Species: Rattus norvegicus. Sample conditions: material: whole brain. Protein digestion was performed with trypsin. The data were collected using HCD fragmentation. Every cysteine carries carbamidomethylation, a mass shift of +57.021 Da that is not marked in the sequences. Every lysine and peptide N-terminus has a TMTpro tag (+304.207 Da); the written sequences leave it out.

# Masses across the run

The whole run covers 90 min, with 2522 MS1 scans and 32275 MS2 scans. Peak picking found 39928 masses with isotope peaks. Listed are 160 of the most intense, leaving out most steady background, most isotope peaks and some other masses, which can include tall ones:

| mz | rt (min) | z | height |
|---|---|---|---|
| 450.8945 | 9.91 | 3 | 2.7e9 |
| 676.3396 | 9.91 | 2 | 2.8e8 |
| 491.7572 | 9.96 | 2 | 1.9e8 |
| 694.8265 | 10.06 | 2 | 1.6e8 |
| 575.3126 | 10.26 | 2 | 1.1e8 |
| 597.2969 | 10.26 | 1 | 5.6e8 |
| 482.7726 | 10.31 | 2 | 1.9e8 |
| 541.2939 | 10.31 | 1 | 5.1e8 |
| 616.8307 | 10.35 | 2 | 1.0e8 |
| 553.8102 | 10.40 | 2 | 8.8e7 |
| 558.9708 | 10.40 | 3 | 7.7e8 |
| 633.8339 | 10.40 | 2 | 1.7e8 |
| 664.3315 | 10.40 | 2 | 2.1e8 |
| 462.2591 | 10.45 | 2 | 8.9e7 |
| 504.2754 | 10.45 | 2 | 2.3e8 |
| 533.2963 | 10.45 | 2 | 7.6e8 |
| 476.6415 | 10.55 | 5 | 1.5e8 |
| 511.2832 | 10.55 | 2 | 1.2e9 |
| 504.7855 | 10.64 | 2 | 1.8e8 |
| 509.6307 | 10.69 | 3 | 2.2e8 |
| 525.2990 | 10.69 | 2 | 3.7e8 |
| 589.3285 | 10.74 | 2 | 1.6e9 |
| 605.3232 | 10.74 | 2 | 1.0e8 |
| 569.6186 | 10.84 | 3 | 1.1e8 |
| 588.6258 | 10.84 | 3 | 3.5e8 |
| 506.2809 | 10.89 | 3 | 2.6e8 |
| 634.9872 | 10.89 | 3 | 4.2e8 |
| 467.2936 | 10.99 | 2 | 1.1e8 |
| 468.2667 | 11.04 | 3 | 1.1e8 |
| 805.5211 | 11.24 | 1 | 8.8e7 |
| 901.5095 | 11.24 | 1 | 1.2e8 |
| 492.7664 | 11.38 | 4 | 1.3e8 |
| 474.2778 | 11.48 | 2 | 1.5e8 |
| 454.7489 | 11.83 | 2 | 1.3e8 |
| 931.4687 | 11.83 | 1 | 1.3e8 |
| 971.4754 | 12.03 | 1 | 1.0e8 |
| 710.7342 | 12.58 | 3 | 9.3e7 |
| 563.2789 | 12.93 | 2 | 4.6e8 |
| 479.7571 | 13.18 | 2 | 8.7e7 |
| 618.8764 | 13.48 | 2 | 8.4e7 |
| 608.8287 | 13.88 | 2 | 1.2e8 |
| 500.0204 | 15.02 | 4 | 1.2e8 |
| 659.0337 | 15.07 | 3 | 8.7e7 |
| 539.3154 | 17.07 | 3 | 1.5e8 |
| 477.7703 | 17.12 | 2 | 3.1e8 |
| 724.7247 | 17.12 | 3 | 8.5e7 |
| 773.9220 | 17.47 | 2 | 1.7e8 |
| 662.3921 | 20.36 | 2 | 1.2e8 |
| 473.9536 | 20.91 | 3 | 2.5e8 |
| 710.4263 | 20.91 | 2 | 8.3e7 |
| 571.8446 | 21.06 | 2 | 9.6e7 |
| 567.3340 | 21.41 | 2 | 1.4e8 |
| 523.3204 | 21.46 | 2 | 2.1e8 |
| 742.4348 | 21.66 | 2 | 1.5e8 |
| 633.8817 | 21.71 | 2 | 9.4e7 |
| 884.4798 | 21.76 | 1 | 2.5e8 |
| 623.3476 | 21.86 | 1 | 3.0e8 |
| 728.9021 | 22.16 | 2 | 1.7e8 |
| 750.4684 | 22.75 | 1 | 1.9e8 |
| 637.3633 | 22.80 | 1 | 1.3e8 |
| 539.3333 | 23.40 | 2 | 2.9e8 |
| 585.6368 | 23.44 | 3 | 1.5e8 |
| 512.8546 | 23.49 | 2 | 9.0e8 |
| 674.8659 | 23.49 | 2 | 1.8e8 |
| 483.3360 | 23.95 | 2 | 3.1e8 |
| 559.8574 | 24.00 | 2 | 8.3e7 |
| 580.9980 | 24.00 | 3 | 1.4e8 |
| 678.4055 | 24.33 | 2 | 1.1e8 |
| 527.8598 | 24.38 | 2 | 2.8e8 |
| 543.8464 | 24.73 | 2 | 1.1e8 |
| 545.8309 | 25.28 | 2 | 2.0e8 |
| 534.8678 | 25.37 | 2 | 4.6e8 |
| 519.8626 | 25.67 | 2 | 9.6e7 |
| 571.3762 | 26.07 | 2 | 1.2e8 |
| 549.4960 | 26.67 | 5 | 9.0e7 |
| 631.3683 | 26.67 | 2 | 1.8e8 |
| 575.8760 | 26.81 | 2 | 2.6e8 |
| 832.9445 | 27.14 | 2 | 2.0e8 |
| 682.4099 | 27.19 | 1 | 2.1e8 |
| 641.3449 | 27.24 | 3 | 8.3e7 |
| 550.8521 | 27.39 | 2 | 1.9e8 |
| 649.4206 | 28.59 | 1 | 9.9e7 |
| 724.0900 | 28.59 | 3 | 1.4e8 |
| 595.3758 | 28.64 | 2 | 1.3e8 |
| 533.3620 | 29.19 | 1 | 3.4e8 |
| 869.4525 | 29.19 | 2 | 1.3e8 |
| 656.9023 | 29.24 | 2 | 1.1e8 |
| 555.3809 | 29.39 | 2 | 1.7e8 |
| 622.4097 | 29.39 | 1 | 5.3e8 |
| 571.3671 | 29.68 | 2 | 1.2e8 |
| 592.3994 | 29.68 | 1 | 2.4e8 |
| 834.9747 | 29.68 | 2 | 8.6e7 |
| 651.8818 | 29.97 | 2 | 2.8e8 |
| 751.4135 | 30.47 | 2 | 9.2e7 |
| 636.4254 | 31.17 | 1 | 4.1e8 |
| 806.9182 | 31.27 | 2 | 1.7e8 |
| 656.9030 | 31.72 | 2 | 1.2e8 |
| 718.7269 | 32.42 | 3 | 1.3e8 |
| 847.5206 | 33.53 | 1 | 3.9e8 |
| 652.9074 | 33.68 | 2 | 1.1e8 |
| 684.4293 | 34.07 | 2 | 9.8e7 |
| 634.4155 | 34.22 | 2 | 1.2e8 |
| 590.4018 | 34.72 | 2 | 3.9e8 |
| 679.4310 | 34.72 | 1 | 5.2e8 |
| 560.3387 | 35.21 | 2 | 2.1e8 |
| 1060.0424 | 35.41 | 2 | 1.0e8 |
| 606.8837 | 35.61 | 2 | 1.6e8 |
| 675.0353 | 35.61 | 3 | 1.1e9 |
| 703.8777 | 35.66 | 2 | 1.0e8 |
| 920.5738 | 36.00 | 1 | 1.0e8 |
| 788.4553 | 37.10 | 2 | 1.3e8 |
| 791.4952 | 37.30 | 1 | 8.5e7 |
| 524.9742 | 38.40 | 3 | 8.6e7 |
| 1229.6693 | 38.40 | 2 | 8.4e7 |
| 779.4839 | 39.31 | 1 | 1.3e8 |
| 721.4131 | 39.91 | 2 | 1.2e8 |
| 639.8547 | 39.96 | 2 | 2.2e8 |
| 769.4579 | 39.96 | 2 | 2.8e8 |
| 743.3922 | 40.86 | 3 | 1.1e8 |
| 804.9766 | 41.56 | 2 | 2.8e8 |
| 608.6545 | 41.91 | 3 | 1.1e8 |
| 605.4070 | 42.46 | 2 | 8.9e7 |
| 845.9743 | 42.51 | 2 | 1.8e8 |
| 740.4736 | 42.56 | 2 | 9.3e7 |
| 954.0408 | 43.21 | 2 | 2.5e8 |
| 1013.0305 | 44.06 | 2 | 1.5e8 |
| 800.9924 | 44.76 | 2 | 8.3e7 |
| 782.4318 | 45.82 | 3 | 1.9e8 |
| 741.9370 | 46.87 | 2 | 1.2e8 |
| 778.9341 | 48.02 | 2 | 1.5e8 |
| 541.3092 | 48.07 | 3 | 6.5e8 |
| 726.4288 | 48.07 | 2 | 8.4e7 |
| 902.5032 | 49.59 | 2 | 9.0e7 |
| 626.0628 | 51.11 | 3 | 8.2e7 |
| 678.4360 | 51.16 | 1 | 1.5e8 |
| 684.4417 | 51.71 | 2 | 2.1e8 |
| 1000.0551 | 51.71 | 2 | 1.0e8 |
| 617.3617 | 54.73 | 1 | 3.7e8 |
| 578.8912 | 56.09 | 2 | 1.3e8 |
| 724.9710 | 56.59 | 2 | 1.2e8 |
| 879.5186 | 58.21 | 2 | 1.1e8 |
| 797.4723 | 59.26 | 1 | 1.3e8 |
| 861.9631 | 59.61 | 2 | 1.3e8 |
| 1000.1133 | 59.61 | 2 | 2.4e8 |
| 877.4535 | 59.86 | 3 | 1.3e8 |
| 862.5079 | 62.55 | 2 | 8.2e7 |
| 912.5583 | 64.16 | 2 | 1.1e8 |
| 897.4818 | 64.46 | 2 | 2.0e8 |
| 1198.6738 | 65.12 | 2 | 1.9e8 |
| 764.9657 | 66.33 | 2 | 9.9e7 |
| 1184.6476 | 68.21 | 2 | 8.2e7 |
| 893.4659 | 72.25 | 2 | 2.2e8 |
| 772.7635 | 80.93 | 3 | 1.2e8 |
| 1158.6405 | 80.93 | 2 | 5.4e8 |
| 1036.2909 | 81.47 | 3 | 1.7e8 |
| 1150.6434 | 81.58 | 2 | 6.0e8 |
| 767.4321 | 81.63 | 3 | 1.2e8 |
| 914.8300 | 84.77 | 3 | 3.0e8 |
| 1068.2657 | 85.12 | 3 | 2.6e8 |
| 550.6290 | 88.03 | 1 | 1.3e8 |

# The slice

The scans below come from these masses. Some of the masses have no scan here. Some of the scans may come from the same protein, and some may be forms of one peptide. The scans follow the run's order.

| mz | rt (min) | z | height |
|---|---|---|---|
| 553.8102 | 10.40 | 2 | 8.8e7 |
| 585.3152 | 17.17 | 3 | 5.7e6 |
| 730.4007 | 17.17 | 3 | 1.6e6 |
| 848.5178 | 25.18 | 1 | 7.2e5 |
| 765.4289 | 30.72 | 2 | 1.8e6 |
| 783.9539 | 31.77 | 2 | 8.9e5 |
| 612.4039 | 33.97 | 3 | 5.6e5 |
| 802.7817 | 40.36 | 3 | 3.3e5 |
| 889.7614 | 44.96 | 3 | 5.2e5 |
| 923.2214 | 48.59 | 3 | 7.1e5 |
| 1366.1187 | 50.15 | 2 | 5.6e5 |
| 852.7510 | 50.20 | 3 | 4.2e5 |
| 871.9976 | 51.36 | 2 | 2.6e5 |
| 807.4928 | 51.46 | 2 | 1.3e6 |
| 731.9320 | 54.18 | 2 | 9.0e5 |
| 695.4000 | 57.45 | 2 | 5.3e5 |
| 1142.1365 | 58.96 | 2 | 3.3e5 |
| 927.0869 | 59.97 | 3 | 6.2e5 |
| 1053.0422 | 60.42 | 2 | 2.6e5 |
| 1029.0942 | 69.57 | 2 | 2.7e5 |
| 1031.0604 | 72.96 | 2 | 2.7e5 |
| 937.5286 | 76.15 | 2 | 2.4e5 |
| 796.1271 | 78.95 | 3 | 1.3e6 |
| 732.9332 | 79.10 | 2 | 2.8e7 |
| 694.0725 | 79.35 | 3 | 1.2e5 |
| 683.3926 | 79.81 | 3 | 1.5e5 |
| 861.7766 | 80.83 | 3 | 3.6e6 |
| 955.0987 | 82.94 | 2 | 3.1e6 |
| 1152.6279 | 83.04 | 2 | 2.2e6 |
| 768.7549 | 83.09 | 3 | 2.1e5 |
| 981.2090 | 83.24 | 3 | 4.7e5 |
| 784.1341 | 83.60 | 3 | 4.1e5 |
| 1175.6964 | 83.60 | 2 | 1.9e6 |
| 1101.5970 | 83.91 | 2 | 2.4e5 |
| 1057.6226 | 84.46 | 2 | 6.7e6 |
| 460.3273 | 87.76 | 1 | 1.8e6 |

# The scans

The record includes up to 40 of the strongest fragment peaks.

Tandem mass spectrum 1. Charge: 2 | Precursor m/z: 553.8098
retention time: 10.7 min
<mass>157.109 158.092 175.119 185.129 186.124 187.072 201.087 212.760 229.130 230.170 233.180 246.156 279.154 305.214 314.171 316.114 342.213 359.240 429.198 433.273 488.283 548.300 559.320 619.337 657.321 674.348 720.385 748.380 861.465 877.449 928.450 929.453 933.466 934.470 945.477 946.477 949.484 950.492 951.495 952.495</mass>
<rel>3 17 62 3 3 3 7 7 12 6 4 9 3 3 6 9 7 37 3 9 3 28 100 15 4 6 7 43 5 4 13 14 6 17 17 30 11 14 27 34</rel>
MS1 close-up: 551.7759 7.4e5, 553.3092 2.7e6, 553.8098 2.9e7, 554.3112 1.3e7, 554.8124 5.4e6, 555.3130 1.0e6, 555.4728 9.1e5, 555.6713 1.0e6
Fragment assignments: y1-H2O = 157.109 | y1-NH3 = 158.092 | y1 = 175.119 | internal-LA = 185.129 | internal-DA = 187.072 | internal-AE = 201.087 | y2-NH3 = 229.130 | y2 = 246.156 | cleaved tag = 305.214 | internal-AEL = 314.171 | internal-DAE = 316.114 | y3-NH3 = 342.213 | y3 = 359.240 | internal-DAEL = 429.198 | b2 = 433.273 | y4 = 488.283 | b3 = 548.300 | y5 = 559.320 | b4 = 619.337 | y6-NH3 = 657.321 | y6 = 674.348 | a5 = 720.385 | b5 = 748.380 | b6 = 861.465
Top hit: AGDAELAR
Posterior probability: 0.95
From: Osteoclastogenesis associated transmembrane protein 1 (Ostm1, Q4QQU9)

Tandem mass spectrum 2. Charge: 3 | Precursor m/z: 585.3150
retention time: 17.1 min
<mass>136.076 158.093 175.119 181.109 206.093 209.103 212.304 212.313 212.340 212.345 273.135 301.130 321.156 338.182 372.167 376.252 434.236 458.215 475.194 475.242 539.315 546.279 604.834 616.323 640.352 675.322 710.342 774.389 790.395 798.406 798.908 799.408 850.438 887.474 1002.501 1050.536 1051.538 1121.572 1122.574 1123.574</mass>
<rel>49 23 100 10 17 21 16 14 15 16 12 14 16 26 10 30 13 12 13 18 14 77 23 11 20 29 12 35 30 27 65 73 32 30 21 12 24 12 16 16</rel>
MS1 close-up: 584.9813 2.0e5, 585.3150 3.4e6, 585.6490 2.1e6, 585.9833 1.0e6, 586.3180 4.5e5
Fragment assignments: Y immonium = 136.076 | y1-NH3 = 158.093 | y1 = 175.119 | internal-AH-CO = 181.109 | internal-AH = 209.103 | internal-HY-CO = 273.135 | internal-HY = 301.130 | y2-NH3 = 321.156 | y2 = 338.182 | internal-AHY = 372.167 | b1 = 376.252 | b5²⁺ = 434.236 | y3-NH3 = 458.215 | y3 = 475.242 | b2 = 539.315 | y4 = 546.279 | b8²⁺ = 604.834 | b9²⁺ = 640.352 | y5 = 675.322 | y6 = 774.389 | b5-NH3 = 850.438 | y7 = 887.474 | y8 = 1002.501
Top hit: AYGRDIVEAHYR
Posterior probability: 0.99
From: Glutamine synthetase (Glul, P09606)

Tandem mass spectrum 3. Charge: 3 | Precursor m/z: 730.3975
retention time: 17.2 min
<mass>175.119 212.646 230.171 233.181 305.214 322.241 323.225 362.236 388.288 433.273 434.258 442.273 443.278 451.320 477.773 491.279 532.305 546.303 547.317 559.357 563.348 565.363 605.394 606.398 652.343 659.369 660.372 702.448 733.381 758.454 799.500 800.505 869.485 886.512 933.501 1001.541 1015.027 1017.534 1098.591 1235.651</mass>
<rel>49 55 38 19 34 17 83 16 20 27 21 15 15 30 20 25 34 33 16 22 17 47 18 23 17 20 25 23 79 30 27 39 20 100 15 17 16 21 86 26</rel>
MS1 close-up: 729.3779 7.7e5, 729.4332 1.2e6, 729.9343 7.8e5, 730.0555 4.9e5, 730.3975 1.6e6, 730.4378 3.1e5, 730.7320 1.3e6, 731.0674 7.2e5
Fragment assignments: y1 = 175.119 | cleaved tag = 305.214 | b1 = 433.273 | b5²⁺ = 477.773 | b6²⁺ = 546.303 | y10 = 1098.591 | y11 = 1235.651
Top hit: QLRDHHESTIHGVLSR
Posterior probability: 0.60
From: EvC ciliary complex subunit 1 (Evc, G3V706), if the peptide is right

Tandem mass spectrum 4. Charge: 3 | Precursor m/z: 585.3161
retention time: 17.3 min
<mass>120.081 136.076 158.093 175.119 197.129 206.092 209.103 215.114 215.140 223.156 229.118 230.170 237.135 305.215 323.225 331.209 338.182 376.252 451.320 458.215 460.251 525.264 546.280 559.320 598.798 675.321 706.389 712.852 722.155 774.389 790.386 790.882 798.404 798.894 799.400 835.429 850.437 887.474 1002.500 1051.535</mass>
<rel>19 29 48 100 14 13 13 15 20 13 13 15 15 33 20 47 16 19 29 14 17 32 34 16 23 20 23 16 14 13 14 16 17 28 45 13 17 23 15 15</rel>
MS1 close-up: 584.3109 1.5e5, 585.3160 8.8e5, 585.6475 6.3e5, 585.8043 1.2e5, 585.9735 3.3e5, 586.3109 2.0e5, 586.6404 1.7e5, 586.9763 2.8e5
Same precursor as scan 2 and at about the same time. The peaks in common include scan 2's b1, y1, y2, y4, y5, y6, y7 and y8.
Fragment assignments: Y immonium = 136.076 | y1-NH3 = 158.093 | y1 = 175.119 | cleaved tag = 305.215 | y2 = 338.182 | b1 = 376.252 | y3-NH3 = 458.215 | y4 = 546.280 | y5 = 675.321 | y6 = 774.389 | b5-NH3 = 850.437 | y7 = 887.474 | y8 = 1002.500
Top hit: AYGRDIVEAHYR
Posterior probability: 0.99
From: Glutamine synthetase (Glul, P09606)
Apparently also in the isolation window: RSENEEFVEVGR (3+, m/z 585.64): y3 = 331.209 | y4 = 460.251 | y5 = 559.320 | y6 = 706.389 | y7 = 835.429

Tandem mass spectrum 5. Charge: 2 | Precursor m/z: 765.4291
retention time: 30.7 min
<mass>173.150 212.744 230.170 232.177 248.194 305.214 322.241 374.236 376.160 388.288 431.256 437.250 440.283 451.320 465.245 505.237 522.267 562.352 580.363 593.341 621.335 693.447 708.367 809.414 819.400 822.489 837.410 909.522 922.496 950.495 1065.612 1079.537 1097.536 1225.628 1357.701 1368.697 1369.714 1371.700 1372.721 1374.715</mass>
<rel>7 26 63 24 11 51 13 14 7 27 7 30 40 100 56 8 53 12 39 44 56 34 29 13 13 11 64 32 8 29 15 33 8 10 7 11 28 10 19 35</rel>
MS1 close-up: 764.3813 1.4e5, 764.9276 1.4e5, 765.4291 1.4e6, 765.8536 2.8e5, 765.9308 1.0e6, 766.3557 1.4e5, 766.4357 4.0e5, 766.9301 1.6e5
Fragment assignments: cleaved tag = 305.214 | a1 = 437.250 | y1 = 451.320 | b1 = 465.245 | b2 = 522.267 | y2-H2O = 562.352 | y2 = 580.363 | a3 = 593.341 | b3 = 621.335 | y3 = 693.447 | b4 = 708.367 | a5 = 809.414 | b5-H2O = 819.400 | y4 = 822.489 | b5 = 837.410 | y5 = 909.522 | a6 = 922.496 | b6 = 950.495 | y7 = 1065.612 | b7 = 1079.537
Top hit: CGVSELEK
Posterior probability: 0.99
From: Phosphatidylinositol 4-kinase alpha (Pi4ka, O08662)

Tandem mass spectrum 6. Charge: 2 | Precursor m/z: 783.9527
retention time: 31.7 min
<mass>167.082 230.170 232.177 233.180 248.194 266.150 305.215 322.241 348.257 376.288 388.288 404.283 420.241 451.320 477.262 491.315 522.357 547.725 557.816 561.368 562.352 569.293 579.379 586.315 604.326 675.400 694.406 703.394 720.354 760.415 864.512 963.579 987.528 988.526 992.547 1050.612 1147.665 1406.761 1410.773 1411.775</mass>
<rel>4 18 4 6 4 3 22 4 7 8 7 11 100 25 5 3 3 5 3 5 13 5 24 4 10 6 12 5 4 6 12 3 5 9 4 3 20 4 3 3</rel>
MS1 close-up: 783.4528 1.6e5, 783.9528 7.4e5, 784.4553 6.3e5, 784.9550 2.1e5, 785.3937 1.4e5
Fragment assignments: cleaved tag = 305.215 | b1 = 420.241 | y1 = 451.320 | y2-H2O = 561.368 | y2-NH3 = 562.352 | internal-PSVGLD = 569.293 | y2 = 579.379 | b3-H2O = 586.315 | b3 = 604.326 | a4 = 675.400 | y3 = 694.406 | b4 = 703.394 | b5 = 760.415 | y5 = 864.512 | y6 = 963.579 | b7 = 988.526 | y7 = 1050.612 | y8 = 1147.665
Top hit: DPSVGLDQK
Posterior probability: 0.99
From: Histamine H1 receptor (Hrh1, P31390)

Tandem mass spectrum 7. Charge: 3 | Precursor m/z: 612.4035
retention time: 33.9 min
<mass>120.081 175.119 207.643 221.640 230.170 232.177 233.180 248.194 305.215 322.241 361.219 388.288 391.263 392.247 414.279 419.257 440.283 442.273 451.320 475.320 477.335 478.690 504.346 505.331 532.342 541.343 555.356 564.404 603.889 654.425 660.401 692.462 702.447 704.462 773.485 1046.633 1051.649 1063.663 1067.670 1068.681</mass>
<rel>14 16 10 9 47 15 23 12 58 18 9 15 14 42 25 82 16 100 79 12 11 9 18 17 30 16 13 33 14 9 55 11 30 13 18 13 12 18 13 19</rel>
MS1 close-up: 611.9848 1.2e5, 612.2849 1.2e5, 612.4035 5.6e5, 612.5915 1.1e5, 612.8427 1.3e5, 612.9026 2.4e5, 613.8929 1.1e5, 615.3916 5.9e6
Fragment assignments: y1 = 175.119 | y4²⁺ = 221.640 | cleaved tag = 305.215 | y4 = 442.273 | b2 = 475.320 | y5 = 555.356 | y6 = 654.425 | b4 = 702.447
Top hit: LGARLLRPVLLPGR
Posterior probability: 0.90
From: Methyltransferase like 25 (Mettl25, A0A8I6GC39)

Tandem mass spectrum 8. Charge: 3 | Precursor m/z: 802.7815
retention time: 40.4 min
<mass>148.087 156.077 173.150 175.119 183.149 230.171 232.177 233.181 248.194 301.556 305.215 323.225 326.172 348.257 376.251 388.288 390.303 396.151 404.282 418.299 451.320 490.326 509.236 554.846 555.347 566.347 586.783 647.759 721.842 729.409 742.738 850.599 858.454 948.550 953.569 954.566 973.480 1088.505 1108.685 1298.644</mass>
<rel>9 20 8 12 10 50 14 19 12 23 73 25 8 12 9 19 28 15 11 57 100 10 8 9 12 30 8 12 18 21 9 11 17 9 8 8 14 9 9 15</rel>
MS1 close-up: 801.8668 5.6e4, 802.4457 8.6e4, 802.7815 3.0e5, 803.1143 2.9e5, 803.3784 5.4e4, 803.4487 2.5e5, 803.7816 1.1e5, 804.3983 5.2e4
Fragment assignments: cleaved tag = 305.215 | internal-PLD = 326.172 | a1 = 390.303 | b1 = 418.299 | y1 = 451.320 | b3²⁺ = 490.326 | b4²⁺ = 554.846 | b4²⁺ iso1 = 555.347 | y2 = 566.347 | y3 = 729.409 | b2 = 850.599 | y4 = 858.454 | y5 = 973.480 | y6 = 1088.505 | b4 = 1108.685 | y8 = 1298.644
Top hit: IKEEPLDDEYDK
Posterior probability: 0.99
From: Zinc finger MYM-type containing 4 (Zmym4, A0A8I5YBQ0)

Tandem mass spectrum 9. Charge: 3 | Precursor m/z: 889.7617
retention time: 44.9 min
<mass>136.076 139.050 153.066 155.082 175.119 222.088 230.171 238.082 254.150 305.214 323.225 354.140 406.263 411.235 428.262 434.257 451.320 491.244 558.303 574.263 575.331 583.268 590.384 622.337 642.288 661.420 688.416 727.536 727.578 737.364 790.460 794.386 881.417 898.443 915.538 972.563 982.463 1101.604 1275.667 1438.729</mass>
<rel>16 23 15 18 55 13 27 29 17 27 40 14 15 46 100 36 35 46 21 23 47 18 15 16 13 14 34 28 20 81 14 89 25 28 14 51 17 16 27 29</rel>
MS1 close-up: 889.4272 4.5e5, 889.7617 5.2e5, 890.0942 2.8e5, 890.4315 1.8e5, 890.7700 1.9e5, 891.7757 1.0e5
Fragment assignments: Y immonium = 136.076 | internal-PG = 155.082 | y1 = 175.119 | internal-PGV = 254.150 | cleaved tag = 305.214 | a1 = 406.263 | y4-NH3 = 411.235 | y4 = 428.262 | b1 = 434.257 | y5-NH3 = 558.303 | y5 = 575.331 | b3 = 622.337 | y6 = 688.416 | b4 = 737.364 | b5 = 794.386 | b6 = 881.417 | y8 = 915.538 | y9 = 972.563 | y10 = 1101.604 | y12 = 1275.667 | y13 = 1438.729
Top hit: ESTDGSM[+15.9949]NSYSSEGNLIFPGVR
Posterior probability: 0.90
From: Regulating synaptic membrane exocytosis protein 2 (Rims2, Q9JIS1)

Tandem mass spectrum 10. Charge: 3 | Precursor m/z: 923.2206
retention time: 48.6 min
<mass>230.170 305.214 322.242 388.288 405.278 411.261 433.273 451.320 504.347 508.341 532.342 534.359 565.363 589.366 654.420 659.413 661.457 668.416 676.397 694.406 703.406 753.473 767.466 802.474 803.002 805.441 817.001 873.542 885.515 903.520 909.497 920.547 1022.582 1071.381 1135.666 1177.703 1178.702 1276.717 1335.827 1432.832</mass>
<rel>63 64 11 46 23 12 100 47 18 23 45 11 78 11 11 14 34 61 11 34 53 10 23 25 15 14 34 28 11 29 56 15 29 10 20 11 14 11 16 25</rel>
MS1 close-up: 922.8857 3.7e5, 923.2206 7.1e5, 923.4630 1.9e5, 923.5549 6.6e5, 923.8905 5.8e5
Fragment assignments: cleaved tag = 305.214 | a1 = 405.278 | internal-PTVI = 411.261 | b1 = 433.273 | y1 = 451.320 | a2 = 504.347 | y2 = 508.341 | b2 = 532.342 | internal-TK = 534.359 | y3 = 565.363 | b3 = 589.366 | b7-H2O²⁺ = 659.413 | b7²⁺ = 668.416 | y4-H2O = 676.397 | y4 = 694.406 | b4 = 703.406 | b9²⁺ = 767.466 | b5 = 802.474 | y5-NH3 = 805.441 | b10²⁺ = 817.001 | b11²⁺ = 873.542 | b6-H2O = 885.515 | b6 = 903.520 | y6 = 909.497 | y7 = 1022.582 | y8 = 1135.666 | b7 = 1335.827 | y11 = 1432.832
Top hit: QVGNVTKPTVIISQEGGK
Posterior probability: 0.99
From: Fatty acid-binding protein, brain (Fabp7, P55051)

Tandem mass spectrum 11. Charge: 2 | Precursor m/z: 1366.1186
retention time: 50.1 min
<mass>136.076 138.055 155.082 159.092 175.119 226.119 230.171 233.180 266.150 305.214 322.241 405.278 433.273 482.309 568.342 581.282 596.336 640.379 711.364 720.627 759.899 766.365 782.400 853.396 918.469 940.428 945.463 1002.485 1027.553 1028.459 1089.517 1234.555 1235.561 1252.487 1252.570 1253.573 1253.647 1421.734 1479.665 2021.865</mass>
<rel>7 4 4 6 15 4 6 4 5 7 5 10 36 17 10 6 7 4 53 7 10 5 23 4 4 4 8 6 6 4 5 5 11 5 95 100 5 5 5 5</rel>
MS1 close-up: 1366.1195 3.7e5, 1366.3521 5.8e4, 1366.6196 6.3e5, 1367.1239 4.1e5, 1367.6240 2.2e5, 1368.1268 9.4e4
Fragment assignments: Y immonium = 136.076 | internal-PG = 155.082 | W immonium = 159.092 | y1 = 175.119 | internal-PGA = 226.119 | cleaved tag = 305.214 | a1 = 405.278 | b1 = 433.273 | a2 = 568.342 | y4 = 581.282 | b2 = 596.336 | b3 = 711.364 | y6 = 766.365 | b4 = 782.400 | y7 = 853.396 | y8 = 940.428 | b5 = 945.463 | b6 = 1002.485 | b7 = 1089.517 | y12-H2O = 1234.555 | y12 = 1252.570 | y12 iso1 = 1253.573 | b11 = 1479.665
Top hit: QYDAYGSAGFDPGASSSGQGYWR
Posterior probability: 0.99
From: DnaJ homolog subfamily A member 3, mitochondrial (Dnaja3, A6K4R9)

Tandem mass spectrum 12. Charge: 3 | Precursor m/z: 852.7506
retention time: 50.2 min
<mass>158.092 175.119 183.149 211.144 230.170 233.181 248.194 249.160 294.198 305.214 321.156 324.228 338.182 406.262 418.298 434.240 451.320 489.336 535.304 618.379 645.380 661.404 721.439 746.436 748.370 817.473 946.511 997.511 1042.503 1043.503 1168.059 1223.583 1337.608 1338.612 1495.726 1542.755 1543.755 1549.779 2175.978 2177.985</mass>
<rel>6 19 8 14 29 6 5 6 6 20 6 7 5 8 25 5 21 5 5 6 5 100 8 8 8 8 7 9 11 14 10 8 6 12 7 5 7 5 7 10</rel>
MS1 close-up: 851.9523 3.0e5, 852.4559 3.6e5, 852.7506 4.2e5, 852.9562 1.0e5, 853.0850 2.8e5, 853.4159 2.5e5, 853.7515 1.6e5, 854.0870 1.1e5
Fragment assignments: cleaved tag = 305.214 | b1 = 418.298 | y1 = 451.320 | b2 = 489.336 | b3 = 618.379 | b4 = 746.436 | b10²⁺ = 748.370 | b5 = 817.473 | b6 = 946.511 | y6-CH4SO = 997.511 | y6-H2O = 1043.503 | b10 = 1495.726
Top hit: LAEQAERYDDM[+15.9949]ATCMK
Posterior probability: 0.50
Next best: LAEQAERYDDMATCM[+15.9949]K - 0.50
The doubt is over which residue is modified.
From: 14-3-3 protein theta (Ywhaq, P68255)

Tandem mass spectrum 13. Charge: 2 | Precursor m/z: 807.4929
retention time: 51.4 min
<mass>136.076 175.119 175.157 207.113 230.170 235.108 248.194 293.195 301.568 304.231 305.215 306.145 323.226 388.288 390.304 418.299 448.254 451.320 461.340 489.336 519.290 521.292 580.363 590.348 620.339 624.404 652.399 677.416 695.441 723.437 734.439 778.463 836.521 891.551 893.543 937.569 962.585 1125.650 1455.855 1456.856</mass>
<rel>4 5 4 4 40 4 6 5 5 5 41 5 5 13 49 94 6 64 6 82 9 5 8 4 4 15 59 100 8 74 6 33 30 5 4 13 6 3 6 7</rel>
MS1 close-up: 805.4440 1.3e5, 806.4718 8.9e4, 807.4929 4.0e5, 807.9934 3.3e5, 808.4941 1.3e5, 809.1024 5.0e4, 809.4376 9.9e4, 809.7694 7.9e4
Fragment assignments: Y immonium = 136.076 | internal-AY-CO = 207.113 | internal-AY = 235.108 | cleaved tag = 305.215 | internal-AYA = 306.145 | a1 = 390.304 | b1 = 418.299 | y1 = 451.320 | a2 = 461.340 | b2 = 489.336 | y2 = 580.363 | a3 = 624.404 | b3 = 652.399 | y3 = 677.416 | a4 = 695.441 | b4 = 723.437 | y4 = 778.463 | b5 = 836.521 | y5 = 891.551 | b6 = 937.569 | y6 = 962.585 | y7 = 1125.650
Top hit: LAYAITPEK
Posterior probability: 0.99
From: Sodium-dependent dopamine transporter (Slc6a3, P23977)

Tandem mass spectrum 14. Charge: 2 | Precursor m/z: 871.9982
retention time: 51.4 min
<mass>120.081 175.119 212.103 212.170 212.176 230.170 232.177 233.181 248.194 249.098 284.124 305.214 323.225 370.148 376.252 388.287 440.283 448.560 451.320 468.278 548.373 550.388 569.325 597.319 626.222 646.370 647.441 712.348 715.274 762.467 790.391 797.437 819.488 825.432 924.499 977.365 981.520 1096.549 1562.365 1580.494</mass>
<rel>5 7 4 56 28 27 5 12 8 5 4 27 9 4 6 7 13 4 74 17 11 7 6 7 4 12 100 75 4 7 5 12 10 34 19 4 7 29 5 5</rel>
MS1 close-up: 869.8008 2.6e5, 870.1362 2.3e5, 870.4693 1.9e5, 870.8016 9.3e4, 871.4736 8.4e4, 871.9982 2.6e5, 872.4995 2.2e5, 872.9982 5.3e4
Fragment assignments: cleaved tag = 305.214 | a1 = 440.283 | y1 = 451.320 | b1 = 468.278 | y2 = 550.388 | a2 = 569.325 | b2 = 597.319 | y3 = 647.441 | b3 = 712.348 | y4 = 762.467 | a4 = 797.437 | y5 = 819.488 | b4 = 825.432 | b5 = 924.499 | b6 = 981.520 | b7 = 1096.549
Top hit: YEDLVGDPVK
Posterior probability: 0.99
From: Carbohydrate sulfotransferase 2 (rCG_25901, A6I254)

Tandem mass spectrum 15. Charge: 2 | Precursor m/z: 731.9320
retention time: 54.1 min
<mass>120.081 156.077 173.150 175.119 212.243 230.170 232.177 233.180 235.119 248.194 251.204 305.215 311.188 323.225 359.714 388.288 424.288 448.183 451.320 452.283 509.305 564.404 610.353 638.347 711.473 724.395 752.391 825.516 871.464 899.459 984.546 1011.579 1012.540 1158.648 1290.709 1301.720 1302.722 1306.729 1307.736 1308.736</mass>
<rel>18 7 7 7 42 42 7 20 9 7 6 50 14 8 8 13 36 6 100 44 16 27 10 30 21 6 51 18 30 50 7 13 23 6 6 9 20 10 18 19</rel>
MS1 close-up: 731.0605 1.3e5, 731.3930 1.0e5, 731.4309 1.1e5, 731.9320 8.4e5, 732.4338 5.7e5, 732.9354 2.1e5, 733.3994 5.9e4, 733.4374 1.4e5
Fragment assignments: F immonium = 120.081 | cleaved tag = 305.215 | a1 = 424.288 | internal-GENF = 448.183 | y1 = 451.320 | b1 = 452.283 | b2 = 509.305 | y2 = 564.404 | a3 = 610.353 | b3 = 638.347 | y3 = 711.473 | a4 = 724.395 | b4 = 752.391 | y4 = 825.516 | a5 = 871.464 | b5 = 899.459 | a6 = 984.546 | y6 = 1011.579 | b6 = 1012.540
Top hit: FGENFIK
Posterior probability: 0.98
From: Purine-rich element-binding protein gamma (Purg, A6IVT5)

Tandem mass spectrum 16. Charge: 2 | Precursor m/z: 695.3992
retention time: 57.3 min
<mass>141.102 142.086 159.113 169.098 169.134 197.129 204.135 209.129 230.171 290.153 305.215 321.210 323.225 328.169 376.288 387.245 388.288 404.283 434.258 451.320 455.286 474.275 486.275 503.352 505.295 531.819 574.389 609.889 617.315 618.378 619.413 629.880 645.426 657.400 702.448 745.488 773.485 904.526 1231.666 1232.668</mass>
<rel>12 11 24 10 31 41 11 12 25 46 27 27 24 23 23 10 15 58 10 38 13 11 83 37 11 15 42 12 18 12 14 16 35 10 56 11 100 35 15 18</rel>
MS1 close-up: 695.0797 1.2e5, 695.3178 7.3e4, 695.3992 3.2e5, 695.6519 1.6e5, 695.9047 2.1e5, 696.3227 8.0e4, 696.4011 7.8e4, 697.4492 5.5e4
Fragment assignments: cleaved tag = 305.215 | a1 = 376.288 | b1 = 404.283 | b3 = 574.389 | y6 = 617.315 | b4 = 645.426 | b5 = 702.448 | a6 = 745.488 | b6 = 773.485
Top hit: VLGAGAGAWGAR
Posterior probability: 0.90
From: TATA-box binding protein associated factor 9b (Taf9b, A0A0G2K6Z1)

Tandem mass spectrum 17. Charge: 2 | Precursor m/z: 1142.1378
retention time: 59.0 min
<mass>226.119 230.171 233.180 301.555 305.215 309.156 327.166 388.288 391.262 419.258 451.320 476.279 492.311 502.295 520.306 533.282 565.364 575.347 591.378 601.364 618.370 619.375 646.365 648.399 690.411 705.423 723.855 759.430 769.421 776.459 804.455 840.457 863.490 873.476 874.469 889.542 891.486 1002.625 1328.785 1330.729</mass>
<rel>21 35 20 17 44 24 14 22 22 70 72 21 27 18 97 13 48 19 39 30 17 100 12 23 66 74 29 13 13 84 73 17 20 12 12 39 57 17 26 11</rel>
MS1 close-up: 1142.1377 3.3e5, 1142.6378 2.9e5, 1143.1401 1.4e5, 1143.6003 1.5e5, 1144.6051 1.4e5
Fragment assignments: internal-PQ = 226.119 | cleaved tag = 305.215 | internal-PQT-H2O = 309.156 | internal-PQT = 327.166 | a1 = 391.262 | b1 = 419.258 | y1 = 451.320 | a2 = 492.311 | b2-H2O = 502.295 | b2 = 520.306 | y2 = 565.364 | a3 = 591.378 | b3-H2O = 601.364 | b3 = 619.375 | y3-CH4SO = 648.399 | b4 = 690.411 | y4-CH4SO = 705.423 | y4 = 769.421 | a5 = 776.459 | b5 = 804.455 | y5 = 840.457 | a6 = 863.490 | b6-H2O = 873.476 | y6-CH4SO = 889.542 | b6 = 891.486 | y7-CH4SO = 1002.625 | y10-CH4SO = 1328.785 | b10 = 1330.729
Top hit: NTVANSPQTLLAGM[+15.9949]NK
Posterior probability: 0.99
From: ATP-binding cassette sub-family E member 1 (Abce1, A6IYH8)

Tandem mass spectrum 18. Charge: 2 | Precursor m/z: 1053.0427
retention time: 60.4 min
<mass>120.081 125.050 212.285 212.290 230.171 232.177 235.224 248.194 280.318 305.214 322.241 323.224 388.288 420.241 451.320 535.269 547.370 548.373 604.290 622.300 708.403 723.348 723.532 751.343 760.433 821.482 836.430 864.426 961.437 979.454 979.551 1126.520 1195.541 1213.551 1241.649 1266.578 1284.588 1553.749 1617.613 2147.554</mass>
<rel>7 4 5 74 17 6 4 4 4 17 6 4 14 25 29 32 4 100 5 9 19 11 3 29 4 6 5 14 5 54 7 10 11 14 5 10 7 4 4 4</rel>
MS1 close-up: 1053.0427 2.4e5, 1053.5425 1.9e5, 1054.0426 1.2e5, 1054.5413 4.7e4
Fragment assignments: F immonium = 120.081 | cleaved tag = 305.214 | b1 = 420.241 | y1 = 451.320 | b2 = 535.269 | y2 = 548.373 | b3-H2O = 604.290 | b3 = 622.300 | y3 = 708.403 | a4 = 723.348 | b4 = 751.343 | y4 = 821.482 | a5 = 836.430 | b5 = 864.426 | b6-H2O = 961.437 | b6 = 979.454 | y6 = 979.551 | b7 = 1126.520 | b8-H2O = 1195.541 | b8 = 1213.551 | y8 = 1241.649 | b9-H2O = 1266.578 | b9 = 1284.588
Top hit: DDSEIDFSALCPK
Posterior probability: 0.99
From: Reticulophagy regulator 1 (Retreg1, Q5FVM3)

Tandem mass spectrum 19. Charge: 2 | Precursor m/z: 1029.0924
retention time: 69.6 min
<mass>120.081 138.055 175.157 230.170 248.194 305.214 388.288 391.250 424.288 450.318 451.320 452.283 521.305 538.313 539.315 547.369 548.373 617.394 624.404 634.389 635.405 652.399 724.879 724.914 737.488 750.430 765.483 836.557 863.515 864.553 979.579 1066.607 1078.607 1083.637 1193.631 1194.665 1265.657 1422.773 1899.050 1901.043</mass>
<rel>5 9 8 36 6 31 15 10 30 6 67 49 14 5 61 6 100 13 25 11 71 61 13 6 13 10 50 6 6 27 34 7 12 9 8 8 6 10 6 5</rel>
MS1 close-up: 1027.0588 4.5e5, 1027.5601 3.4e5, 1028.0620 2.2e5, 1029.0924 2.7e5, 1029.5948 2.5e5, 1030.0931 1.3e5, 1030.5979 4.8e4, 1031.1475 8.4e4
Fragment assignments: F immonium = 120.081 | cleaved tag = 305.214 | a1 = 424.288 | y1 = 451.320 | b1 = 452.283 | b2-H2O = 521.305 | b2 = 539.315 | y2 = 548.373 | y3-H2O = 617.394 | a3 = 624.404 | b3-H2O = 634.389 | y3 = 635.405 | b3 = 652.399 | a4 = 737.488 | y4 = 750.430 | b4 = 765.483 | a5 = 836.557 | y5 = 863.515 | b5 = 864.553 | b6 = 979.579 | b7 = 1066.607 | y7 = 1078.607 | y8 = 1193.631 | b8 = 1194.665 | b10 = 1422.773
Top hit: FSLLVDSQLDSPK
Posterior probability: 0.99
From: Contactin-associated protein 1 (Cntnap1, P97846)

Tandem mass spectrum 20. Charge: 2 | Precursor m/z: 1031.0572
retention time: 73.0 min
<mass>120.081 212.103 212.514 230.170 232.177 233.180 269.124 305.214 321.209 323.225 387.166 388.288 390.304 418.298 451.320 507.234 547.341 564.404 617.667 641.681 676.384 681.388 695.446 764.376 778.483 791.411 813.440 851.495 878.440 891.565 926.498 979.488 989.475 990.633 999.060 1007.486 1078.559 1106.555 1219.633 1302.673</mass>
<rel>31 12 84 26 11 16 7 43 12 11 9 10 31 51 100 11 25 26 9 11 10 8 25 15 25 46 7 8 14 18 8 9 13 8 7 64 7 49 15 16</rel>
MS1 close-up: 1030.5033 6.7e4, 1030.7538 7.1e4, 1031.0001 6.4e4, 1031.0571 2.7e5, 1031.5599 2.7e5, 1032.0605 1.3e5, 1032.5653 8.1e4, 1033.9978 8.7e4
Fragment assignments: cleaved tag = 305.214 | a1 = 390.304 | b1 = 418.298 | y1 = 451.320 | b2 = 547.341 | y2 = 564.404 | b3 = 676.384 | y3 = 695.446 | y4-CH4SO = 778.483 | b4 = 791.411 | b5 = 878.440 | y5-CH4SO = 891.565 | a6 = 979.488 | b6-H2O = 989.475 | y6-CH4SO = 990.633 | precursor-CH4SO²⁺ = 999.060 | b6 = 1007.486 | a7 = 1078.559 | b7 = 1106.555 | b8 = 1219.633 | b9-CH4SO = 1302.673
Top hit: IEEDSEVLM[+15.9949]MIK
Posterior probability: 0.98
From: Protein CutA (Cuta, Q6MGD0)

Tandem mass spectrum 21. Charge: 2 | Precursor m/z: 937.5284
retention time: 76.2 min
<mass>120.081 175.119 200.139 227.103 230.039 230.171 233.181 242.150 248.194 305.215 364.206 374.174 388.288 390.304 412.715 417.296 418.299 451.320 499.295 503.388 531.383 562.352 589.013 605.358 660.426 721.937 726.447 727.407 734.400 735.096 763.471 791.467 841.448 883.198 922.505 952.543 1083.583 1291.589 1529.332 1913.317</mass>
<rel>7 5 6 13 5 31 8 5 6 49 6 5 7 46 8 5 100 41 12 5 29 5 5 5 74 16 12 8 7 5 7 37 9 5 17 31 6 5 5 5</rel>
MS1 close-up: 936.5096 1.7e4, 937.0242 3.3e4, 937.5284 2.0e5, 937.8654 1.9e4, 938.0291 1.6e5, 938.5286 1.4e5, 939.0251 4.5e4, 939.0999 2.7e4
Fragment assignments: F immonium = 120.081 | internal-PE = 227.103 | cleaved tag = 305.215 | internal-IEM = 374.174 | a1 = 390.304 | b1 = 418.299 | y1 = 451.320 | a2 = 503.388 | b2 = 531.383 | y2-NH3 = 562.352 | b3 = 660.426 | y3 = 726.447 | a4 = 763.471 | b4 = 791.467 | b5 = 922.505 | y5 = 952.543 | y6 = 1083.583
Top hit: IIEMMPEFQK
Posterior probability: 0.99
From: 5'-nucleotidase (Nt5c3a, A6K120)

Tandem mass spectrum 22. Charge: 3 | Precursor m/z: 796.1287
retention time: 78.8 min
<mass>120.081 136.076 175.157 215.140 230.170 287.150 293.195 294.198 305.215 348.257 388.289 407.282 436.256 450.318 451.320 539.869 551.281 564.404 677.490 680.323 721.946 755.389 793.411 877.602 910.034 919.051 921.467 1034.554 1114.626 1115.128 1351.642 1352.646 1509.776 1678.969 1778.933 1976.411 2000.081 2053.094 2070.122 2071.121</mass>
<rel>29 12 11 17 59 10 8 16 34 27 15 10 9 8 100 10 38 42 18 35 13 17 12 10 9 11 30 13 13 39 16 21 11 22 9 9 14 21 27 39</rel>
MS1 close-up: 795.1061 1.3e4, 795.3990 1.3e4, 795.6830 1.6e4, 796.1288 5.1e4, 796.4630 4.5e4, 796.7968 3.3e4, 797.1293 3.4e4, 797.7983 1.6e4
Fragment assignments: F immonium = 120.081 | cleaved tag = 305.215 | b1 = 436.256 | y1 = 451.320 | b2 = 551.281 | y2 = 564.404 | y3 = 677.490 | b3 = 680.323 | b10²⁺ = 755.389 | b4 = 793.411 | y5 = 877.602 | y13-NH3²⁺ = 910.034 | b5 = 921.467 | b6 = 1034.554 | b10 = 1509.776
Top hit: MDELQLFRGDTVLLK
Posterior probability: 0.99
From: Transitional endoplasmic reticulum ATPase (Vcp, P46462)

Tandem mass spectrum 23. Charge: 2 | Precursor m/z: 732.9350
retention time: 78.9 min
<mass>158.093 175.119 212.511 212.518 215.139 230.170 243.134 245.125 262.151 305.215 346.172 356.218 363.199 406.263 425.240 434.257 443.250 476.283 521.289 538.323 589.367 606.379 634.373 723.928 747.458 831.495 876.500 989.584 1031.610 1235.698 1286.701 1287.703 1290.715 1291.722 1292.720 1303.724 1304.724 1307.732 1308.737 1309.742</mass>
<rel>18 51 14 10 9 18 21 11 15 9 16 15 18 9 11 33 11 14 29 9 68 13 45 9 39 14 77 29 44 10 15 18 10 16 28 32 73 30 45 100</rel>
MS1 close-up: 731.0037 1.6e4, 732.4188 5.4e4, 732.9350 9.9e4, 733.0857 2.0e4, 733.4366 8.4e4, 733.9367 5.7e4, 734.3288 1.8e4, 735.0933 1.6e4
Fragment assignments: y1-NH3 = 158.093 | y1 = 175.119 | internal-IT = 215.139 | internal-LE = 243.134 | y2-NH3 = 245.125 | y2 = 262.151 | cleaved tag = 305.215 | y3-NH3 = 346.172 | internal-ILE = 356.218 | y3 = 363.199 | a1 = 406.263 | b1 = 434.257 | internal-SILE = 443.250 | y4 = 476.283 | b2 = 521.289 | y5 = 589.367 | a3 = 606.379 | b3 = 634.373 | precursor-H2O²⁺ = 723.928 | b4 = 747.458 | y7 = 831.495 | b5 = 876.500 | b6 = 989.584 | y9 = 1031.610
Top hit: ESILELITSR
Posterior probability: 0.99
From: Annexin A6 (Anxa6, P48037)

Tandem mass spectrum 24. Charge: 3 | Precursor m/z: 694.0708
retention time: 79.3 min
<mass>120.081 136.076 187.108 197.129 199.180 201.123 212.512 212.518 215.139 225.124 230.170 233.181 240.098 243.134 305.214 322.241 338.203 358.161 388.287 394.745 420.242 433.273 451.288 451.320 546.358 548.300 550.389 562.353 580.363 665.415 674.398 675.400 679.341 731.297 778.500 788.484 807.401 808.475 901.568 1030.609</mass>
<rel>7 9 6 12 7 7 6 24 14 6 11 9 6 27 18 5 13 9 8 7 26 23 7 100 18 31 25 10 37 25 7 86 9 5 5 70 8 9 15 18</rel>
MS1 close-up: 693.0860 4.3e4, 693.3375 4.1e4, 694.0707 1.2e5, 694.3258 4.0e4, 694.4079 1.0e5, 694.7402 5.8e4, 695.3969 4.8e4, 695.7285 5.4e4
Fragment assignments: internal-IE-CO = 215.139 | internal-IE-H2O = 225.124 | internal-IE = 243.134 | cleaved tag = 305.214 | internal-LED = 358.161 | b1 = 433.273 | y1 = 451.320 | b2 = 546.358 | y2-H2O = 562.353 | y2 = 580.363 | b3 = 675.400 | b4 = 788.484 | y4 = 808.475 | b5 = 901.568 | b6 = 1030.609
Top hit: QIEILELEDLEK
Posterior probability: 0.99
From: Nucleoporin 160 (Nup160, D3ZBL6)

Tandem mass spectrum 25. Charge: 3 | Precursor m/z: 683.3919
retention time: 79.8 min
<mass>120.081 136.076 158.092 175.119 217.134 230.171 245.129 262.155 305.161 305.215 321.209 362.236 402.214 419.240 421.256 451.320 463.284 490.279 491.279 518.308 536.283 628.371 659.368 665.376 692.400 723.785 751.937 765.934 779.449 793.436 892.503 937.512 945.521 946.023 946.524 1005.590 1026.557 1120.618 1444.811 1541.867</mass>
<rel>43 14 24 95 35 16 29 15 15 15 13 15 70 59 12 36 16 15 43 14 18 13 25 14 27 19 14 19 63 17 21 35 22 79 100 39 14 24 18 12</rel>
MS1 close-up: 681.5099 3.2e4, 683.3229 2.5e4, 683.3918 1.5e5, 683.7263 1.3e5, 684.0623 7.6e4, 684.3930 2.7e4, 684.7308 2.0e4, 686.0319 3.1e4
Fragment assignments: F immonium = 120.081 | y1-NH3 = 158.092 | y1 = 175.119 | internal-PF-CO = 217.134 | internal-PF = 245.129 | y2-NH3 = 305.161 | cleaved tag = 305.215 | b1 = 362.236 | y3-NH3 = 402.214 | y3 = 419.240 | a2 = 463.284 | b2 = 491.279 | y4 = 518.308 | b9²⁺ = 628.371 | b4 = 659.368 | y5 = 665.376 | b10²⁺ = 692.400 | b11²⁺ = 765.934 | y13²⁺ = 779.449 | y6 = 793.436 | y7 = 892.503 | y8 = 1005.590 | b7-NH3 = 1026.557 | y9 = 1120.618
Top hit: GEPALRDIVQFVPFR
Posterior probability: 0.99
From: Copine-7 (Cpne7, H1UBN0)

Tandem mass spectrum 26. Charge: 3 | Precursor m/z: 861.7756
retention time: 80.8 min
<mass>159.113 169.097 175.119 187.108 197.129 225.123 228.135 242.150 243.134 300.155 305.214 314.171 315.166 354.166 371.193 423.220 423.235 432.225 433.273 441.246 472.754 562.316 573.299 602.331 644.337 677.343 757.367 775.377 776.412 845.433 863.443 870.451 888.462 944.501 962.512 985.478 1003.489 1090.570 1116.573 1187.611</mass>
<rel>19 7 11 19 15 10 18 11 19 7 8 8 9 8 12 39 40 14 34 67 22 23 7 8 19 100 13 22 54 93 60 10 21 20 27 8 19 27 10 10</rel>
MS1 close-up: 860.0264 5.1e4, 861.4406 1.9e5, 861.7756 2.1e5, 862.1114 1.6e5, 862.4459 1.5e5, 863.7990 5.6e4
Fragment assignments: internal-VS-CO = 159.113 | internal-VS-H2O = 169.097 | y1 = 175.119 | internal-VS = 187.108 | internal-LE-H2O = 225.123 | internal-VQ = 228.135 | internal-QL = 242.150 | internal-LE = 243.134 | internal-ALD = 300.155 | cleaved tag = 305.214 | internal-LEA = 314.171 | internal-SVQ = 315.166 | internal-QLE = 371.193 | b1 = 433.273 | b2 = 562.316 | b3 = 677.343 | y7-CH4SO = 775.377 | b4 = 776.412 | b5-H2O = 845.433 | b5 = 863.443 | y8-CH4SO = 888.462 | b6-H2O = 944.501 | b6 = 962.512 | y9-CH4SO = 1003.489 | b7 = 1090.570 | y10-CH4SO = 1116.573 | y11-CH4SO = 1187.611
Top hit: QEDVSVQLEALDIM[+15.9949]ADMLSR
Posterior probability: 0.60
Next best: QEDVSVQLEALDIMADM[+15.9949]LSR - 0.30
The doubt is over which residue is modified.
From: Cullin-associated NEDD8-dissociated protein 1 (Cand1, P97536)

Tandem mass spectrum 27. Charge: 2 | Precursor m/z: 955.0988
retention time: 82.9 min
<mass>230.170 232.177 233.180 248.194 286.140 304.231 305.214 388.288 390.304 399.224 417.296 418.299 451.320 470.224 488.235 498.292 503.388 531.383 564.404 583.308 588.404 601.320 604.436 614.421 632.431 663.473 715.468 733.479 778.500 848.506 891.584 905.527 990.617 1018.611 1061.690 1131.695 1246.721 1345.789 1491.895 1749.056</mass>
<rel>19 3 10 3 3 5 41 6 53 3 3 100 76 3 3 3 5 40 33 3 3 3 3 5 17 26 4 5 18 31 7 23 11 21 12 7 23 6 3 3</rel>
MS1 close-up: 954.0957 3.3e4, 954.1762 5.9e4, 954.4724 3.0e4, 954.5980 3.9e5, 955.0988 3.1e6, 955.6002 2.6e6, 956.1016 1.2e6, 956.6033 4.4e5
Fragment assignments: internal-DGL = 286.140 | cleaved tag = 305.214 | a1 = 390.304 | internal-DGLI = 399.224 | b1 = 418.299 | y1 = 451.320 | a2 = 503.388 | b2 = 531.383 | y2 = 564.404 | a3 = 604.436 | b3-H2O = 614.421 | b3 = 632.431 | y3 = 663.473 | b4-H2O = 715.468 | b4 = 733.479 | y4 = 778.500 | b5 = 848.506 | y5 = 891.584 | b6 = 905.527 | a7 = 990.617 | b7 = 1018.611 | y7 = 1061.690 | b8 = 1131.695 | b9 = 1246.721 | b10 = 1345.789 | y11 = 1491.895
Top hit: ILTTDGLIDVIK
Posterior probability: 0.99
From: Mitochondrial ribosomal protein S21 (Predicted), isoform CRA_a (Mrps21, F7FNX8)

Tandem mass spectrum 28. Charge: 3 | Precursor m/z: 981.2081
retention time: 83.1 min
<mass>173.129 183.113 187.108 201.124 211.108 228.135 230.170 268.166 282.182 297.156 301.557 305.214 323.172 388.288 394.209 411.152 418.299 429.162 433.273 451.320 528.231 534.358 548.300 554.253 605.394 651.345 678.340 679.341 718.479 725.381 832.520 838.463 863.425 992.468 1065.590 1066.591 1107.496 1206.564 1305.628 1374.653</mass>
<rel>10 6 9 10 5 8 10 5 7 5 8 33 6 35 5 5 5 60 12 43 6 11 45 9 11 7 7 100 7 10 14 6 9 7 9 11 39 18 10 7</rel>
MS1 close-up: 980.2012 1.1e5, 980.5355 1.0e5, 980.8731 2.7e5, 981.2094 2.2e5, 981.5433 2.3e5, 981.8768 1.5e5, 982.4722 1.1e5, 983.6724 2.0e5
Fragment assignments: internal-SL-CO = 173.129 | internal-SL-H2O = 183.113 | internal-VS = 187.108 | internal-SL = 201.124 | internal-QV = 228.135 | cleaved tag = 305.214 | internal-PSED = 429.162 | b1 = 433.273 | y1 = 451.320 | internal-PSEDV = 528.231 | y2-CH4SO = 534.358 | b2 = 548.300 | y3-CH4SO = 605.394 | a3 = 651.345 | b3 = 679.341 | y4-CH4SO = 718.479 | y5-CH4SO = 832.520 | b5 = 863.425 | b6 = 992.468 | b7 = 1107.496 | b8 = 1206.564 | b9 = 1305.628 | b10-H2O = 1374.653
Top hit: QDMPSEDVVSLQVSLINLAM[+15.9949]K
Posterior probability: 0.90
From: Vacuolar protein sorting-associated protein 35 (Vps35, A0A8I6AI89)

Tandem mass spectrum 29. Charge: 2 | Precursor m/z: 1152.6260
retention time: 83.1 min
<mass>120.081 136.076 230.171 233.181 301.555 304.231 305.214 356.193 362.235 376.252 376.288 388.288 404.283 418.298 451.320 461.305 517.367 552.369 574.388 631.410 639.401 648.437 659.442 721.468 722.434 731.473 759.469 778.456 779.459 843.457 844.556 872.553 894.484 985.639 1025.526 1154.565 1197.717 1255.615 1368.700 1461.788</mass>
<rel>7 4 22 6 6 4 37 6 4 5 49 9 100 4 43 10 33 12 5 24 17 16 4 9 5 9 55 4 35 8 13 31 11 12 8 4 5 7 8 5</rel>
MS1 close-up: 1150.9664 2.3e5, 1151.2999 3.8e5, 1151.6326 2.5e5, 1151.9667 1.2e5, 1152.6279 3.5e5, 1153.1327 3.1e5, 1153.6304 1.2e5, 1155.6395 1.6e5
Fragment assignments: cleaved tag = 305.214 | internal-INQ = 356.193 | a1 = 376.288 | b1 = 404.283 | y1 = 451.320 | b2 = 517.367 | y2 = 552.369 | b3 = 631.410 | y3 = 639.401 | y4-CH4SO = 722.434 | a4 = 731.473 | b4 = 759.469 | y5-CH4SO = 779.459 | y5 = 843.457 | a5 = 844.556 | b5 = 872.553 | y6-CH4SO = 894.484 | b6 = 985.639 | y7-CH4SO = 1025.526 | y8-CH4SO = 1154.565 | b8-H2O = 1197.717 | y9-CH4SO = 1255.615 | y10-CH4SO = 1368.700 | b10 = 1461.788
Top hit: VINQILTEMDGM[+15.9949]STK
Posterior probability: 0.98
From: Transitional endoplasmic reticulum ATPase (Vcp, P46462)

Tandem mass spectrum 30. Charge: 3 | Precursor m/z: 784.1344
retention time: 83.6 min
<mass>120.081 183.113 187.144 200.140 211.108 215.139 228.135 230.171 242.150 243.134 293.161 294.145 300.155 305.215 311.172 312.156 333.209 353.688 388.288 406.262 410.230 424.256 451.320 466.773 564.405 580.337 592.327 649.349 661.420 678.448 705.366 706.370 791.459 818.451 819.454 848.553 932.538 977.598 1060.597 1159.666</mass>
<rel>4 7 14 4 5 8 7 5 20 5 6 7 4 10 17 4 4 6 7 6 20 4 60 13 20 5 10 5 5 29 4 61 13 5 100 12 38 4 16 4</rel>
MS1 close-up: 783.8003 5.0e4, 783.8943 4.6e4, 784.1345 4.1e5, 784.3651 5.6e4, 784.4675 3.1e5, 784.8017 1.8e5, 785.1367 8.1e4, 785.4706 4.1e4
Fragment assignments: internal-TL-CO = 187.144 | internal-QV-CO = 200.140 | internal-TL = 215.139 | internal-QV = 228.135 | internal-LQ = 242.150 | internal-LE = 243.134 | internal-LEG = 300.155 | cleaved tag = 305.215 | b1 = 406.262 | y1 = 451.320 | y2 = 564.405 | b3 = 592.327 | b4 = 649.349 | y3-NH3 = 661.420 | y3 = 678.448 | b5 = 706.370 | a6 = 791.459 | b6 = 819.454 | y5 = 848.553 | b7 = 932.538 | y6 = 977.598 | b8 = 1060.597 | b9 = 1159.666
Top hit: TGEGGLLQVTLEGINLK
Posterior probability: 0.99
From: MAP kinase-activating death domain protein (Madd, O08873)

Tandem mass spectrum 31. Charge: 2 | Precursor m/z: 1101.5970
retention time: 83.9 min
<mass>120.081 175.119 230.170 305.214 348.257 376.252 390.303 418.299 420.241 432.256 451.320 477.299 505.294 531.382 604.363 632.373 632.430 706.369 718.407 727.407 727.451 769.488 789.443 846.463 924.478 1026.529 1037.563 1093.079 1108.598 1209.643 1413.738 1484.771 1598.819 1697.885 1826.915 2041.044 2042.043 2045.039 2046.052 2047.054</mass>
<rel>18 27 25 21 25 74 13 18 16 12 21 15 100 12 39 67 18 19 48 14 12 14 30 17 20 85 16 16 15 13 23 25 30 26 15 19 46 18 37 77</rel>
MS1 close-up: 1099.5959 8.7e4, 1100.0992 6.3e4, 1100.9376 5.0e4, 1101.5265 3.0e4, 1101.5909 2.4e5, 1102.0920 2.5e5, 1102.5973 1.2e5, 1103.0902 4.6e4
Fragment assignments: F immonium = 120.081 | y1 = 175.119 | cleaved tag = 305.214 | a1 = 348.257 | b1 = 376.252 | y4 = 432.256 | a2 = 477.299 | b2 = 505.294 | b3 = 604.363 | y6 = 632.373 | b4 = 718.407 | b5 = 789.443 | b6 = 846.463 | y8 = 924.478 | y9 = 1037.563 | precursor-NH3²⁺ = 1093.079 | y10 = 1108.598 | y11 = 1209.643 | y13 = 1413.738 | y14 = 1484.771 | y15 = 1598.819 | y16 = 1697.885 | y17 = 1826.915
Top hit: AEVNAGFTAIYESIGSLR
Posterior probability: 0.90
From: Protein FAM81A (Fam81a, D4A7T8)

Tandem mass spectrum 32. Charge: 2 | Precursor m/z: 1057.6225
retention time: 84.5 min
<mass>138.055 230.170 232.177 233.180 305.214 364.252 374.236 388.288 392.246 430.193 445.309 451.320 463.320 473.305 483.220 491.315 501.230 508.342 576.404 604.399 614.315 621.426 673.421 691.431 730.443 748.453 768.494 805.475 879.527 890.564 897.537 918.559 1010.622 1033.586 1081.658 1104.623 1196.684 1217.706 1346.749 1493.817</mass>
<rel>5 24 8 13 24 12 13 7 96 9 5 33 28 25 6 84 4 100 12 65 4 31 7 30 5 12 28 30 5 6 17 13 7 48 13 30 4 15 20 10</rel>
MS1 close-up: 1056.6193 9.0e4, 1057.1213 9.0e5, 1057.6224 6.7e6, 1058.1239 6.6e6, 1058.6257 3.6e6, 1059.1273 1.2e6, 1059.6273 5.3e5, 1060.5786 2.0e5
Fragment assignments: cleaved tag = 305.214 | a1 = 364.252 | b1 = 392.246 | y1 = 451.320 | a2 = 463.320 | b2-H2O = 473.305 | b2 = 491.315 | y2 = 508.342 | a3 = 576.404 | b3 = 604.399 | y3 = 621.426 | b4-H2O = 673.421 | b4 = 691.431 | b5-H2O = 730.443 | b5 = 748.453 | y4 = 768.494 | b6 = 805.475 | y5-H2O = 879.527 | a7 = 890.564 | y5 = 897.537 | b7 = 918.559 | y6 = 1010.622 | b8 = 1033.586 | y7 = 1081.658 | b9 = 1104.623 | y8 = 1196.684 | b10 = 1217.706 | b11 = 1346.749 | b12 = 1493.817
Top hit: SVISGGLDALEFIGK
Posterior probability: 0.99
From: Family with sequence similarity 114, member A2 (Fam114a2, A0ABK0LAK6)

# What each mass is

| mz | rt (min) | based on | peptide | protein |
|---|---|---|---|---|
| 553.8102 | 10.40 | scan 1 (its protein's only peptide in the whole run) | AGDAELAR | Ostm1 (rests on one peptide) |
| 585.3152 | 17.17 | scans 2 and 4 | AYGRDIVEAHYR | Glul |
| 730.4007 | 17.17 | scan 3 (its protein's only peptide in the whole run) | QLRDHHESTIHGVLSR (uncertain) | Evc, if the peptide is right (rests on one peptide) |
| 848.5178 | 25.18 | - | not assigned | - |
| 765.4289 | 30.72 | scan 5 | CGVSELEK | Pi4ka |
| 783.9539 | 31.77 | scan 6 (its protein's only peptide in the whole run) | DPSVGLDQK | Hrh1 (rests on one peptide) |
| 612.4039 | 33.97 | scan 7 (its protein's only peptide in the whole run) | LGARLLRPVLLPGR | Mettl25 (rests on one peptide) |
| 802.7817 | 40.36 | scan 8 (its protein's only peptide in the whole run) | IKEEPLDDEYDK | Zmym4 (rests on one peptide) |
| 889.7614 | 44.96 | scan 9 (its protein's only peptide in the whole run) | ESTDGSM[+15.9949]NSYSSEGNLIFPGVR | Rims2 (rests on one peptide) |
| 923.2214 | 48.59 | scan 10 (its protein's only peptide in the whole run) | QVGNVTKPTVIISQEGGK | Fabp7 (rests on one peptide) |
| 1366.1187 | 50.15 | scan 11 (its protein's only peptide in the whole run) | QYDAYGSAGFDPGASSSGQGYWR | Dnaja3 (rests on one peptide) |
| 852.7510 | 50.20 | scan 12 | LAEQAERYDDM[+15.9949]ATCMK (site uncertain) | Ywhaq |
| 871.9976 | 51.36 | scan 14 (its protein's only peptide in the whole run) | YEDLVGDPVK | Carbohydrate sulfotransferase 2 (A6I254) (rests on one peptide) |
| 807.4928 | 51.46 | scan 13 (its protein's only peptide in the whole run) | LAYAITPEK | Slc6a3 (rests on one peptide) |
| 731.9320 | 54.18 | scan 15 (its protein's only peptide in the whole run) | FGENFIK | Purg (rests on one peptide) |
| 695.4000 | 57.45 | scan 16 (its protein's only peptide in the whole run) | VLGAGAGAWGAR | Taf9b (rests on one peptide) |
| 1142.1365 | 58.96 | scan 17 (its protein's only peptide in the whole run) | NTVANSPQTLLAGM[+15.9949]NK | Abce1 (rests on one peptide) |
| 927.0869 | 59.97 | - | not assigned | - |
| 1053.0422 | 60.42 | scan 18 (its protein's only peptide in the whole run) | DDSEIDFSALCPK | Retreg1 (rests on one peptide) |
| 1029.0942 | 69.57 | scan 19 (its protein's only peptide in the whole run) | FSLLVDSQLDSPK | Cntnap1 (rests on one peptide) |
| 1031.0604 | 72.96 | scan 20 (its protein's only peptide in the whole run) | IEEDSEVLM[+15.9949]MIK | Cuta (rests on one peptide) |
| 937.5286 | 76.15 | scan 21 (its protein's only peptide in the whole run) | IIEMMPEFQK | Nt5c3a (rests on one peptide) |
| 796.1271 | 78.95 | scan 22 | MDELQLFRGDTVLLK | Vcp |
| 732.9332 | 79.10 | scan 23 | ESILELITSR | Anxa6 |
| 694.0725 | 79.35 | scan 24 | QIEILELEDLEK | Nup160 |
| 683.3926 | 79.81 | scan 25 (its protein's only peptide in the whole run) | GEPALRDIVQFVPFR | Cpne7 (rests on one peptide) |
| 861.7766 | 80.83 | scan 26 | QEDVSVQLEALDIM[+15.9949]ADMLSR (site uncertain) | Cand1 |
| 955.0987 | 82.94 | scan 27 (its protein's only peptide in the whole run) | ILTTDGLIDVIK | Mrps21 (rests on one peptide) |
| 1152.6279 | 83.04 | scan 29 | VINQILTEMDGM[+15.9949]STK | Vcp |
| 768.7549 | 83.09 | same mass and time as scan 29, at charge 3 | VINQILTEMDGM[+15.9949]STK | Vcp |
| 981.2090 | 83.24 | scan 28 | QDMPSEDVVSLQVSLINLAM[+15.9949]K | Vps35 |
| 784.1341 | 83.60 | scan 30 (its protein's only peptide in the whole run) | TGEGGLLQVTLEGINLK | Madd (rests on one peptide) |
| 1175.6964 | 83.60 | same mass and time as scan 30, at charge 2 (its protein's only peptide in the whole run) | TGEGGLLQVTLEGINLK | Madd (rests on one peptide) |
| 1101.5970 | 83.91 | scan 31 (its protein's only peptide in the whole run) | AEVNAGFTAIYESIGSLR | Fam81a (rests on one peptide) |
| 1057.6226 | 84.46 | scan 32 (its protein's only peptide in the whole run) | SVISGGLDALEFIGK | Fam114a2 (rests on one peptide) |
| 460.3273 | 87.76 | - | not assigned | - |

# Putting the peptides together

- Scans 22 and 29: 2 peptides of Transitional endoplasmic reticulum ATPase (Vcp, P46462). These scans cover residues 46-60 and 600-614 of its 806 residues.